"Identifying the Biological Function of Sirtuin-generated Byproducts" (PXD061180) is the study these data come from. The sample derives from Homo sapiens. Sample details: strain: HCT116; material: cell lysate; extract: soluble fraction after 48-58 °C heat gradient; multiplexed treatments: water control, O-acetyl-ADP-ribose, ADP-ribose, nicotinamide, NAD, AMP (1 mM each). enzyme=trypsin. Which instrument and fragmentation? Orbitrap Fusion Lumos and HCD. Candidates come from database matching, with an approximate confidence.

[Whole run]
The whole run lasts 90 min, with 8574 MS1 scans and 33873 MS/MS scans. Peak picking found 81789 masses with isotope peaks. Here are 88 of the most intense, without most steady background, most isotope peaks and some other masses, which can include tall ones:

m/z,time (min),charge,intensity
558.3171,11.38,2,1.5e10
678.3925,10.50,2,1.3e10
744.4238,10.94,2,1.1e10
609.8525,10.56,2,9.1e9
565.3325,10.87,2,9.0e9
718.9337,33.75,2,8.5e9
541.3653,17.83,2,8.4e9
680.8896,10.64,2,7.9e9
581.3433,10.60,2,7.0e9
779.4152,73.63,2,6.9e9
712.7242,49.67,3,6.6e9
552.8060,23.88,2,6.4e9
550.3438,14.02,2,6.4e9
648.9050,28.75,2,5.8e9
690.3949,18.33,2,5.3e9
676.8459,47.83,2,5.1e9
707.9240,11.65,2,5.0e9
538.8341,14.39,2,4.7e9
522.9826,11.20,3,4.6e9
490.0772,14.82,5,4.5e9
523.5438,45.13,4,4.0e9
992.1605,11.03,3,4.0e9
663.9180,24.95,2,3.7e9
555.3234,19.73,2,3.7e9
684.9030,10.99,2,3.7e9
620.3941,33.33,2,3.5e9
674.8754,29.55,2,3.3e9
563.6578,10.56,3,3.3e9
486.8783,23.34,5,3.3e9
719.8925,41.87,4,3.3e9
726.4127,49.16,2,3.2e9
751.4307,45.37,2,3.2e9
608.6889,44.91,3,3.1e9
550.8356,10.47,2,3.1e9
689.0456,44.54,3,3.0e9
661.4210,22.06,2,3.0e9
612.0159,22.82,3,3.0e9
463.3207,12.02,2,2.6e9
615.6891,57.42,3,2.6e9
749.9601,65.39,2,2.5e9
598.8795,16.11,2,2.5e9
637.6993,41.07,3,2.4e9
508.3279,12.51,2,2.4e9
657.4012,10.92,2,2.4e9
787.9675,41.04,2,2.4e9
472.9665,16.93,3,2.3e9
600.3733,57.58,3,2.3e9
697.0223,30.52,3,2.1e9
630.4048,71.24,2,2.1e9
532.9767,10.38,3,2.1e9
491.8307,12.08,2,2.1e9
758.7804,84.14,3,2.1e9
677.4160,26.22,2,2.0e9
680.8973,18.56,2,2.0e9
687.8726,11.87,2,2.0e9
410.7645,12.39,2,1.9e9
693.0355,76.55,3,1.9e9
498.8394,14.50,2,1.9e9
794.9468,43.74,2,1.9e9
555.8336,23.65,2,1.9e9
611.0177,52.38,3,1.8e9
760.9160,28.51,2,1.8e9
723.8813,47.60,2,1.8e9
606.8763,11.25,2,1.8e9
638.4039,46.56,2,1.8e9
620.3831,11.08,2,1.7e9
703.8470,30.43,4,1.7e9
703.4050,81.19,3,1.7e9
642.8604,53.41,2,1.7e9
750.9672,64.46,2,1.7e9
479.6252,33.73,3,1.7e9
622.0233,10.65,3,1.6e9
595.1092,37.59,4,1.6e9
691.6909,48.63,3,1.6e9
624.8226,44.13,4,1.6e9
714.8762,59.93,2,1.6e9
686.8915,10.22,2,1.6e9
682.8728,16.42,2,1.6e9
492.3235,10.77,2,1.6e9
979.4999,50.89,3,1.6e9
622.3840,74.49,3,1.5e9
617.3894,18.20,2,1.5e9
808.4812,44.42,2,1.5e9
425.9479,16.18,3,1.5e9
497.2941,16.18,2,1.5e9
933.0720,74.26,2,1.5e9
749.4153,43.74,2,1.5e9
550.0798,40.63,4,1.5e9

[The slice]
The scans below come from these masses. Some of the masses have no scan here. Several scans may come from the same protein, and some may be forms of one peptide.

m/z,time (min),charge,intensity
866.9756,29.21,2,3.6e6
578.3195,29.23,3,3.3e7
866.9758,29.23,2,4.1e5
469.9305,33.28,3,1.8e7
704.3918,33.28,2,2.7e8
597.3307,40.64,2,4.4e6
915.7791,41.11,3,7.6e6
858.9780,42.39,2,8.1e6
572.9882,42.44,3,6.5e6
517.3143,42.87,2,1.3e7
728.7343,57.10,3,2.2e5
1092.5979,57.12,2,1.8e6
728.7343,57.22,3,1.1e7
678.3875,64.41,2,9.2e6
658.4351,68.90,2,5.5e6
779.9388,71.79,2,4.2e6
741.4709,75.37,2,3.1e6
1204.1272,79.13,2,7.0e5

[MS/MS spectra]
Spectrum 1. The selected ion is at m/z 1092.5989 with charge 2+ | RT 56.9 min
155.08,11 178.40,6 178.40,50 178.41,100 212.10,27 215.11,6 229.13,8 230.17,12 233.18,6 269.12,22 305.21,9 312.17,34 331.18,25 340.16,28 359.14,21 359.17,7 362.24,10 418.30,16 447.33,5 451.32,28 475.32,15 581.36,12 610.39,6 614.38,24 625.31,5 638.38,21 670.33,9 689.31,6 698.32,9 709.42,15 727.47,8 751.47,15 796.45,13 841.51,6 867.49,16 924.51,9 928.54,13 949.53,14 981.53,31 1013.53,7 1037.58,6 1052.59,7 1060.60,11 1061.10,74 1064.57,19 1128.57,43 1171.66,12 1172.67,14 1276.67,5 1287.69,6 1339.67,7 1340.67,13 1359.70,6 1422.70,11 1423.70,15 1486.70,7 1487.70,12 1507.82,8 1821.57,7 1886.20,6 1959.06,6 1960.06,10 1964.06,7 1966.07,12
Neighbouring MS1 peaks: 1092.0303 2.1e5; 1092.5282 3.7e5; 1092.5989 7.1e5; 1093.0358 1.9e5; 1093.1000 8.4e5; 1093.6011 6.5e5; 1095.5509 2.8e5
Explained peaks: 451.32 (y1+) | 614.38 (y2+) | 727.47 (y3+) | 841.51 (y4+) | 928.54 (y5+) | 1171.66 (y8+) | 362.24 (b1+) | 475.32 (b2+) | 638.38 (b3+) | 751.47 (b4+) | 1013.53 (b6+) | 949.53 (b6-CH4SO+) | 447.33 (a2+) | 610.39 (a3+) | 1060.60 (prec-CH4SO++) | 305.21 (tag ion) | 1172.67 (y8+ M+1)
Suggested sequence: (+304.21)-GLYLM(+15.99)DGSVSNIYK(+304.21)
Match confidence: 99%
Other contenders: none found
Protein: Cytoplasmic FMR1-interacting protein 1 (CYFIP1, Q7L576)

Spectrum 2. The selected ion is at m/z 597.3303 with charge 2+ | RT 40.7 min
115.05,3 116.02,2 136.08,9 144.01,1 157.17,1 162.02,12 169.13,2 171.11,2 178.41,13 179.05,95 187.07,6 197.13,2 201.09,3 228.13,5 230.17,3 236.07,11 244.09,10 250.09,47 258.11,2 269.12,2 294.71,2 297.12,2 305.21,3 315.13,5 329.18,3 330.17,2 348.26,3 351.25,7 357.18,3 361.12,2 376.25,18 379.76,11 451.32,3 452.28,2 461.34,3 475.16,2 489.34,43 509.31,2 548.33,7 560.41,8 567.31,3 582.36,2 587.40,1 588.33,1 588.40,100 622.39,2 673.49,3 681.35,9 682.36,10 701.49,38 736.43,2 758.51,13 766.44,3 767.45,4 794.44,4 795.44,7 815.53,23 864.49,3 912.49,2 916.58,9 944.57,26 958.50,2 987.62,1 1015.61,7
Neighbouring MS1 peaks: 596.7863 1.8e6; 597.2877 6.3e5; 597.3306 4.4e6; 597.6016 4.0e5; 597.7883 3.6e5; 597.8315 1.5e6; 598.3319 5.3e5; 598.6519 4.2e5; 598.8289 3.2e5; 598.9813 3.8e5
Explained peaks: 179.05 (y1+) | 250.09 (y2+) | 376.25 (b1+) | 489.34 (b2+) | 588.40 (b3+) | 701.49 (b4+) | 758.51 (b5+) | 815.53 (b6+) | 944.57 (b7+) | 1015.61 (b8+) | 361.12 (y3-H2O+) | 475.16 (y5-H2O+) | 348.26 (a1+) | 461.34 (a2+) | 560.41 (a3+) | 673.49 (a4+) | 916.58 (a7+) | 987.62 (a8+) | 588.33 (prec-H2O++) | 115.05 (internal-GG) | 171.11 (internal-IG) | 187.07 (internal-GE) | 201.09 (internal-EA) | 228.13 (internal-IGG) | 244.09 (internal-GGE) | 258.11 (internal-GEA) | 315.13 (internal-GGEA) | 357.18 (internal-IGGE) | 305.21 (tag ion)
Suggested sequence: (+304.21)-ALVIGGEAC(+57.02)
Match confidence: 99%
Other contenders: none found
Protein: Beta-hexosaminidase subunit alpha (HEXA, P06865)

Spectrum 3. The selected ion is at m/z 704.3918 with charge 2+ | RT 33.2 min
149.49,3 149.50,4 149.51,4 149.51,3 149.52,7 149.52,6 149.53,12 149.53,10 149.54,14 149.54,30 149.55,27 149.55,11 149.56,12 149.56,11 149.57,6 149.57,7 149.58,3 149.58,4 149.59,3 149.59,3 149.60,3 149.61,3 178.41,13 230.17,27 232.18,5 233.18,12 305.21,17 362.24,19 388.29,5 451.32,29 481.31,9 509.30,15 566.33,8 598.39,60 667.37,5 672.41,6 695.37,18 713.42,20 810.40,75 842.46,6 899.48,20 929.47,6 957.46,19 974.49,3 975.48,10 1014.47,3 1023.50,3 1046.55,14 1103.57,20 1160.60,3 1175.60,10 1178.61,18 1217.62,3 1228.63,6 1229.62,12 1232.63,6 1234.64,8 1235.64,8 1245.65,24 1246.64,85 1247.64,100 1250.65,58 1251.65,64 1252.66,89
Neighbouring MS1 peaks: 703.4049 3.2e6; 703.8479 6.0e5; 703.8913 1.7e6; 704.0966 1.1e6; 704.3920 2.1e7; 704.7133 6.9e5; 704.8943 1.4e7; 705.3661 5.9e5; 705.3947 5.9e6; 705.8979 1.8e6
Explained peaks: 451.32 (y1+) | 598.39 (y2+) | 713.42 (y3+) | 842.46 (y4+) | 899.48 (y5+) | 1046.55 (y6+) | 362.24 (b1+) | 509.30 (b2+) | 566.33 (b3+) | 695.37 (b4+) | 810.40 (b5+) | 957.46 (b6+) | 481.31 (a2+) | 667.37 (a4+) | 929.47 (a6+) | 305.21 (tag ion)
Suggested sequence: (+304.21)-GFGEDFK(+304.21)
Match confidence: 99%
Other contenders: none found
Protein: Beta-hexosaminidase subunit alpha (HEXA, P06865)

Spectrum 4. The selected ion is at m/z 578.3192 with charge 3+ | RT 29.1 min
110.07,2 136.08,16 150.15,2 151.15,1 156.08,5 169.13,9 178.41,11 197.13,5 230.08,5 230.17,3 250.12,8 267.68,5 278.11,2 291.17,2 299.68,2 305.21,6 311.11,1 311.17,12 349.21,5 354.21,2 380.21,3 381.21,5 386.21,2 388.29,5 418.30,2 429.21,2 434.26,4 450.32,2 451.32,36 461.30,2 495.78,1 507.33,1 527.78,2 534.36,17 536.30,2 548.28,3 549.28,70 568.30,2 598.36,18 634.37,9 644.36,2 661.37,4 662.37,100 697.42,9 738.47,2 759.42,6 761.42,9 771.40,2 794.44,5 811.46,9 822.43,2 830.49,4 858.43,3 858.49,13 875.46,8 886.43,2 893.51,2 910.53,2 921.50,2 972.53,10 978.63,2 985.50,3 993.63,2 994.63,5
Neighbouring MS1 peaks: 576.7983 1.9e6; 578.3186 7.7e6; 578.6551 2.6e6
Explained peaks: 451.32 (y1+) | 598.36 (y2+) | 299.68 (y2++) | 761.42 (y3+) | 381.21 (y3++) | 875.46 (y4+) | 536.30 (y6++) | 434.26 (b1+) | 549.28 (b2+) | 662.37 (b3+) | 759.42 (b4+) | 858.49 (b5+) | 972.53 (b6+) | 534.36 (y2-CH4SO+) | 267.68 (y2-CH4SO++) | 291.17 (y2-NH3++) | 697.42 (y3-CH4SO+) | 349.21 (y3-CH4SO++) | 811.46 (y4-CH4SO+) | 858.43 (y4-NH3+) | 910.53 (y5-CH4SO+) | 527.78 (y6-NH3++) | 644.36 (b3-H2O+) | 634.37 (a3+) | 830.49 (a5+) | 169.13 (internal-PV-CO) | 197.13 (internal-PV) | 250.12 (internal-NY-CO) | 278.11 (internal-NY) | 311.11 (internal-YM(+15.99)) | 311.17 (internal-PVN) | 136.08 (immonium Y) | 305.21 (tag ion)
Suggested sequence: (+304.21)-EDIPVNYM(+15.99)K(+304.21)
Match confidence: 99%
Other contenders: none found
Protein: Beta-hexosaminidase subunit alpha (HEXA, P06865)

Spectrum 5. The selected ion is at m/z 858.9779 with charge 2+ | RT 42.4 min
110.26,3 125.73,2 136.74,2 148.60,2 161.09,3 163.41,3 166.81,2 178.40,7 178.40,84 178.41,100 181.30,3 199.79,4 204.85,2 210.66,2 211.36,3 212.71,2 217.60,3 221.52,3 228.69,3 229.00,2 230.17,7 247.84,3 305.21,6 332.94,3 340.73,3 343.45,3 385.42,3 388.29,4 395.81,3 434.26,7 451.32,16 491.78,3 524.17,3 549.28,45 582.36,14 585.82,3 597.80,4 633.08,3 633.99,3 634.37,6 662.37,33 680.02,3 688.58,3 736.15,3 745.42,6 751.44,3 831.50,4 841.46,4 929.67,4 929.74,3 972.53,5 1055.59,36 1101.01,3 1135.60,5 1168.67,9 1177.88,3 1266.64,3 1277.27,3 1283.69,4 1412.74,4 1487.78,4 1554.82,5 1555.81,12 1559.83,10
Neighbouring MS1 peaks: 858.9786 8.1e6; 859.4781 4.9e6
Relative to scan 4, the neutral mass is about 15.99 Da lighter. Recurring here: scan 4's b1+, b2+, b3+, b6+ and y1+. Shifted by that mass: that scan's y2+ to 582.36, y3+ to 745.42.
Explained peaks: 451.32 (y1+) | 582.36 (y2+) | 745.42 (y3+) | 1055.59 (y6+) | 1168.67 (y7+) | 1283.69 (y8+) | 434.26 (b1+) | 549.28 (b2+) | 662.37 (b3+) | 972.53 (b6+) | 1135.60 (b7+) | 1266.64 (b8+) | 841.46 (y4-H2O+) | 634.37 (a3+) | 305.21 (tag ion)
Suggested sequence: (+304.21)-EDIPVNYMK(+304.21)
Match confidence: 99%
Other contenders: none found
Protein: Beta-hexosaminidase subunit alpha (HEXA, P06865)

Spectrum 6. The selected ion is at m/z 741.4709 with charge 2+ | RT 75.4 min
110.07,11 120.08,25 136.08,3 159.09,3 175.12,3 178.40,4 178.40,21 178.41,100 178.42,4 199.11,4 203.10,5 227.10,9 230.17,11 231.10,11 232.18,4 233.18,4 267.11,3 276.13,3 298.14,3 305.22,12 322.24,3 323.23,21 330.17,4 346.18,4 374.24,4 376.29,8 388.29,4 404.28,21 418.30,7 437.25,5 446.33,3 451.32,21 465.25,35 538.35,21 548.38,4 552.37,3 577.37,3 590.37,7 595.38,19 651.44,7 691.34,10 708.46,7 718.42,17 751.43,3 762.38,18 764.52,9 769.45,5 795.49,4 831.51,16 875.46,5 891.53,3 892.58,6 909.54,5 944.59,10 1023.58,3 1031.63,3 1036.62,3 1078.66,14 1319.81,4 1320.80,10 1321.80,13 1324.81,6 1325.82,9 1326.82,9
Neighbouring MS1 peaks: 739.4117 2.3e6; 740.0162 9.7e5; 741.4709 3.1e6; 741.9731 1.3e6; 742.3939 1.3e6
Explained peaks: 451.32 (y1+) | 538.35 (y2+) | 651.44 (y3+) | 764.52 (y4+) | 892.58 (y5+) | 1078.66 (y6+) | 404.28 (b1+) | 590.37 (b2+) | 718.42 (b3+) | 831.51 (b4+) | 944.59 (b5+) | 1031.63 (b6+) | 376.29 (a1+) | 159.09 (immonium W) | 305.22 (tag ion)
Suggested sequence: (+304.21)-VWQLISK(+304.21)
Match confidence: 99%
Other contenders: none found
Protein: Ubiquitin-like protein 4A (UBL4A, P11441)

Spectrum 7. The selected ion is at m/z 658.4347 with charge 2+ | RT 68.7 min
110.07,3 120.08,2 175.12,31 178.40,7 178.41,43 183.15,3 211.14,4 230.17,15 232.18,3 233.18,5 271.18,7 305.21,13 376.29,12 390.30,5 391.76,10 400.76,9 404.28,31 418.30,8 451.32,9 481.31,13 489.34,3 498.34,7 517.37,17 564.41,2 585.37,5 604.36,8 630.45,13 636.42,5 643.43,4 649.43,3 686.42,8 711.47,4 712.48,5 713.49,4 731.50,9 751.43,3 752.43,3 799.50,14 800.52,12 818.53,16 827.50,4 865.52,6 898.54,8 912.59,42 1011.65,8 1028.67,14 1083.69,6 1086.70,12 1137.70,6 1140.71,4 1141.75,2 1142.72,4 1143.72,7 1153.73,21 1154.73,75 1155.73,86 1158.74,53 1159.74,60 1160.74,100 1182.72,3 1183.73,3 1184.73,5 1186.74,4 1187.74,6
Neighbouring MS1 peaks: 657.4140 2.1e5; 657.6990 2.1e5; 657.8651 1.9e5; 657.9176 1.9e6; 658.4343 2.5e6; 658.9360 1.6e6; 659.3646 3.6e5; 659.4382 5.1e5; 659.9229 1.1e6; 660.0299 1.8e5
Explained peaks: 175.12 (y1+) | 498.34 (y4+) | 585.37 (y5+) | 686.42 (y6+) | 799.50 (y7+) | 912.59 (y8+) | 404.28 (b1+) | 517.37 (b2+) | 630.45 (b3+) | 731.50 (b4+) | 818.53 (b5+) | 1028.67 (b7+) | 1141.75 (b8+) | 271.18 (y2-NH3+) | 481.31 (y4-NH3+) | 713.49 (b4-H2O+) | 800.52 (b5-H2O+) | 376.29 (a1+) | 649.43 (prec-H2O++) | 305.21 (tag ion)
Suggested sequence: (+304.21)-VILTSPLIR
Match confidence: 99%
Other contenders: none found
Protein: Spermatid perinuclear RNA-binding protein (STRBP, Q96SI9)

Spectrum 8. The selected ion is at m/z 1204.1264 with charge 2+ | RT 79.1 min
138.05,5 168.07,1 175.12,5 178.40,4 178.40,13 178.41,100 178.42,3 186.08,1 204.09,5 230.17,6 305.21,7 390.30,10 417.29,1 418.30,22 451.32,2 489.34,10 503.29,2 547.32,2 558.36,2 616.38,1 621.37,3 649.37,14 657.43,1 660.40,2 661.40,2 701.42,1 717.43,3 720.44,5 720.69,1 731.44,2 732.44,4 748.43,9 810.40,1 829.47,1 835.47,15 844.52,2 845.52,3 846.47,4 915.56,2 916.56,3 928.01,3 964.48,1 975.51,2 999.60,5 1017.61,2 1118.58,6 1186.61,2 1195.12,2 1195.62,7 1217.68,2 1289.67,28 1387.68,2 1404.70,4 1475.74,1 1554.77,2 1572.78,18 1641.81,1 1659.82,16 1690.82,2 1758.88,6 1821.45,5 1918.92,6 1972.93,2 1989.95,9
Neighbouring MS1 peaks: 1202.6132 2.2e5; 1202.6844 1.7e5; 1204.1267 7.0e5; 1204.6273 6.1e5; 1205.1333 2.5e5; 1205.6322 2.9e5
Explained peaks: 175.12 (y1+) | 503.29 (y4+) | 616.38 (y5+) | 717.43 (y6+) | 846.47 (y7+) | 975.51 (y8+) | 1289.67 (y11+) | 1404.70 (y12+) | 1475.74 (y13+) | 1572.78 (y14+) | 1659.82 (y15+) | 1758.88 (y16+) | 1918.92 (y17+) | 1989.95 (y18+) | 418.30 (b1+) | 489.34 (b2+) | 649.37 (b3+) | 748.43 (b4+) | 835.47 (b5+) | 1118.58 (b8+) | 1690.82 (b13+) | 1387.68 (y12-NH3+) | 1554.77 (y14-H2O+) | 1641.81 (y15-H2O+) | 1972.93 (y18-NH3+) | 390.30 (a1+) | 621.37 (a3+) | 720.44 (a4+) | 1195.12 (prec-H2O++) | 1195.62 (prec-NH3++) | 305.21 (tag ion)
Suggested sequence: (+304.21)-IAC(+57.02)VSPADSNLEETLNTLR
Match confidence: 99%
Other contenders: none found
Protein: Chromosome-associated kinesin KIF4A (KIF4A, O95239)

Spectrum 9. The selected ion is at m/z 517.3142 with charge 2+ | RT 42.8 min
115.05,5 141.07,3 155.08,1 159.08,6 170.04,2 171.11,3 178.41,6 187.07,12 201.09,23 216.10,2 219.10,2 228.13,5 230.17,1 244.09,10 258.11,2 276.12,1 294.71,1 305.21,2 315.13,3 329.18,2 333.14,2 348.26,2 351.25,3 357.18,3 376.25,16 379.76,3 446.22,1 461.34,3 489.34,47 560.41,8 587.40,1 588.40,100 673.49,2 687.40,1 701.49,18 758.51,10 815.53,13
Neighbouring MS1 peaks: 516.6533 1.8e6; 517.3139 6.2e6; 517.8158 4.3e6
Relative to scan 2, the neutral mass is about 160.03 Da lighter. The peaks in common include scan 2's b1+, b2+, b3+, b4+, b5+ and b6+.
Explained peaks: 219.10 (y2+) | 276.12 (y3+) | 333.14 (y4+) | 446.22 (y5+) | 376.25 (b1+) | 489.34 (b2+) | 588.40 (b3+) | 701.49 (b4+) | 758.51 (b5+) | 815.53 (b6+) | 201.09 (y2-H2O+) | 258.11 (y3-H2O+) | 315.13 (y4-H2O+) | 348.26 (a1+) | 461.34 (a2+) | 560.41 (a3+) | 673.49 (a4+) | 115.05 (internal-GG) | 159.08 (internal-GE-CO) | 171.11 (internal-IG) | 187.07 (internal-GE) | 228.13 (internal-IGG) | 244.09 (internal-GGE) | 357.18 (internal-IGGE) | 305.21 (tag ion)
Suggested sequence: (+304.21)-ALVIGGEA
Match confidence: 99%
Other contenders: none found
Protein: Beta-hexosaminidase subunit alpha (HEXA, P06865)

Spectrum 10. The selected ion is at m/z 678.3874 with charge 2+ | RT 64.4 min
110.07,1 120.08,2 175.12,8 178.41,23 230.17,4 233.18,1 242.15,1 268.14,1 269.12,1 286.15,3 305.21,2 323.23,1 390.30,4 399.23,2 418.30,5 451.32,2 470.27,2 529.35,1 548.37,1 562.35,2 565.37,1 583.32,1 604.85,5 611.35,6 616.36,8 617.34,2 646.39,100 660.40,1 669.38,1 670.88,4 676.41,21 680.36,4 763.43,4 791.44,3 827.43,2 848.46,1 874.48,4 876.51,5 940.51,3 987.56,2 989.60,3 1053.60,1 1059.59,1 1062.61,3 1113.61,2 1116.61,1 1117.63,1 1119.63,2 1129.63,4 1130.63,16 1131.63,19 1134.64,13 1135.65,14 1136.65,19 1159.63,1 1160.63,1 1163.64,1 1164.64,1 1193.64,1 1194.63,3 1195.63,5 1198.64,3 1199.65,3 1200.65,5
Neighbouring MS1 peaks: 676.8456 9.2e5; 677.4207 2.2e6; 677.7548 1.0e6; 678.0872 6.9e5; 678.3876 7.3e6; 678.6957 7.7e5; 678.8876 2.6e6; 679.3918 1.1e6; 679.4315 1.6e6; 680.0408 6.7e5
Explained peaks: 175.12 (y1+) | 529.35 (y4+) | 676.41 (y5+) | 791.44 (y6+) | 418.30 (b1+) | 680.36 (b3+) | 827.43 (b4+) | 940.51 (b5+) | 1053.60 (b6+) | 286.15 (y2-NH3+) | 399.23 (y3-NH3+) | 874.48 (y7-CH4SO+) | 616.36 (b3-CH4SO+) | 763.43 (b4-CH4SO+) | 876.51 (b5-CH4SO+) | 989.60 (b6-CH4SO+) | 1163.64 (b7-H2O+) | 390.30 (a1+) | 646.39 (prec-CH4SO++) | 669.38 (prec-H2O++) | 120.08 (immonium F) | 305.21 (tag ion) | 1164.64 (b7-H2O+ M+1)
Suggested sequence: (+304.21)-LM(+15.99)DFLLQR
Match confidence: 99%
Other contenders: none found
Protein: Regulator of MON1-CCZ1 complex (RMC1, Q96DM3)

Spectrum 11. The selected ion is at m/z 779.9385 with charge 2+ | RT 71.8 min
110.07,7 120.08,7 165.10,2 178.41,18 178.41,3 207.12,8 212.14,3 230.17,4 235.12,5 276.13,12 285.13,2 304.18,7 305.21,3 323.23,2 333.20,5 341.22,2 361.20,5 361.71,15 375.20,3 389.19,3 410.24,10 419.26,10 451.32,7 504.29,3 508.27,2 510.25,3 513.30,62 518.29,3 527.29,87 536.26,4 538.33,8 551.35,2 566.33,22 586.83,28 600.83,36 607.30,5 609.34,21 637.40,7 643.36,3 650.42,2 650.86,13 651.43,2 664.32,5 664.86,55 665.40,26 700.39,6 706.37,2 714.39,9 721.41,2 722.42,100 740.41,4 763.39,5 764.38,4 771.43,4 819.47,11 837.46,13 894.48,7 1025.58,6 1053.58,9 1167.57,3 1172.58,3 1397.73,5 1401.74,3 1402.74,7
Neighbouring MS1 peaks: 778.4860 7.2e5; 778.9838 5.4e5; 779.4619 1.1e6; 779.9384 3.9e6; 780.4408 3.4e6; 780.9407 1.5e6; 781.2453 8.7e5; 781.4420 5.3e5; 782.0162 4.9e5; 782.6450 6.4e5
Explained peaks: 643.36 (y5+) | 740.41 (y6+) | 837.46 (y7+) | 894.48 (y8+) | 419.26 (b1+) | 566.33 (b2+) | 665.40 (b3+) | 722.42 (b4+) | 819.47 (b5+) | 1053.58 (b7+) | 527.29 (b7++) | 600.83 (b8++) | 664.86 (b9++) | 714.39 (b10++) | 341.22 (y3-H2O+) | 518.29 (b7-H2O++) | 538.33 (a2+) | 637.40 (a3+) | 1025.58 (a7+) | 771.43 (prec-NH3++) | 207.12 (internal-PH-CO) | 235.12 (internal-PH) | 276.13 (internal-FQ) | 285.13 (internal-HF) | 375.20 (internal-FQV) | 389.19 (internal-GPPH) | 510.25 (internal-PHFQ) | 607.30 (internal-PPHFQ) | 706.37 (internal-PPHFQV) | 110.07 (immonium H) | 120.08 (immonium F) | 305.21 (tag ion)
Suggested sequence: (+304.21)-NFVGPPHFQVI
Match confidence: 99%
Other contenders: none found
Protein: Cytoplasmic FMR1-interacting protein 1 (CYFIP1, Q7L576)

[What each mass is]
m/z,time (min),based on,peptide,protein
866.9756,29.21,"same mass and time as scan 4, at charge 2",(+304.21)-EDIPVNYM(+15.99)K(+304.21),HEXA
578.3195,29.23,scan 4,(+304.21)-EDIPVNYM(+15.99)K(+304.21),HEXA
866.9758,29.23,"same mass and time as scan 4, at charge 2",(+304.21)-EDIPVNYM(+15.99)K(+304.21),HEXA
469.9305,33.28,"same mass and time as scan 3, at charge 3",(+304.21)-GFGEDFK(+304.21),HEXA
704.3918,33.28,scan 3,(+304.21)-GFGEDFK(+304.21),HEXA
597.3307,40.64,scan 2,(+304.21)-ALVIGGEAC(+57.02),HEXA
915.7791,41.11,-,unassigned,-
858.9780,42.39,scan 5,(+304.21)-EDIPVNYMK(+304.21),HEXA
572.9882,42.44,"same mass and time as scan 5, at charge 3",(+304.21)-EDIPVNYMK(+304.21),HEXA
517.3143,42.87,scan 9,(+304.21)-ALVIGGEA,HEXA
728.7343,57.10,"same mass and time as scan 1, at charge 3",(+304.21)-GLYLM(+15.99)DGSVSNIYK(+304.21),CYFIP1
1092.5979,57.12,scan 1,(+304.21)-GLYLM(+15.99)DGSVSNIYK(+304.21),CYFIP1
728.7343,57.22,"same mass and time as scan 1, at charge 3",(+304.21)-GLYLM(+15.99)DGSVSNIYK(+304.21),CYFIP1
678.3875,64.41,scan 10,(+304.21)-LM(+15.99)DFLLQR,RMC1
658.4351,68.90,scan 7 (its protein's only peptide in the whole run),(+304.21)-VILTSPLIR,STRBP (rests on one peptide)
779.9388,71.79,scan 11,(+304.21)-NFVGPPHFQVI,CYFIP1
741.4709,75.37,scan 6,(+304.21)-VWQLISK(+304.21),UBL4A
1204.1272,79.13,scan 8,(+304.21)-IAC(+57.02)VSPADSNLEETLNTLR,KIF4A

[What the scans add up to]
- Scans 1 and 11: 2 peptides of Cytoplasmic FMR1-interacting protein 1 (CYFIP1, Q7L576). These scans cover residues 270-283 and 907-917 of its 1253 residues.
- Scans 2, 3, 4, 5 and 9: 4 peptides of Beta-hexosaminidase subunit alpha (HEXA, P06865). These scans cover residues 343-349, 394-402 and 450-458 of its 529 residues.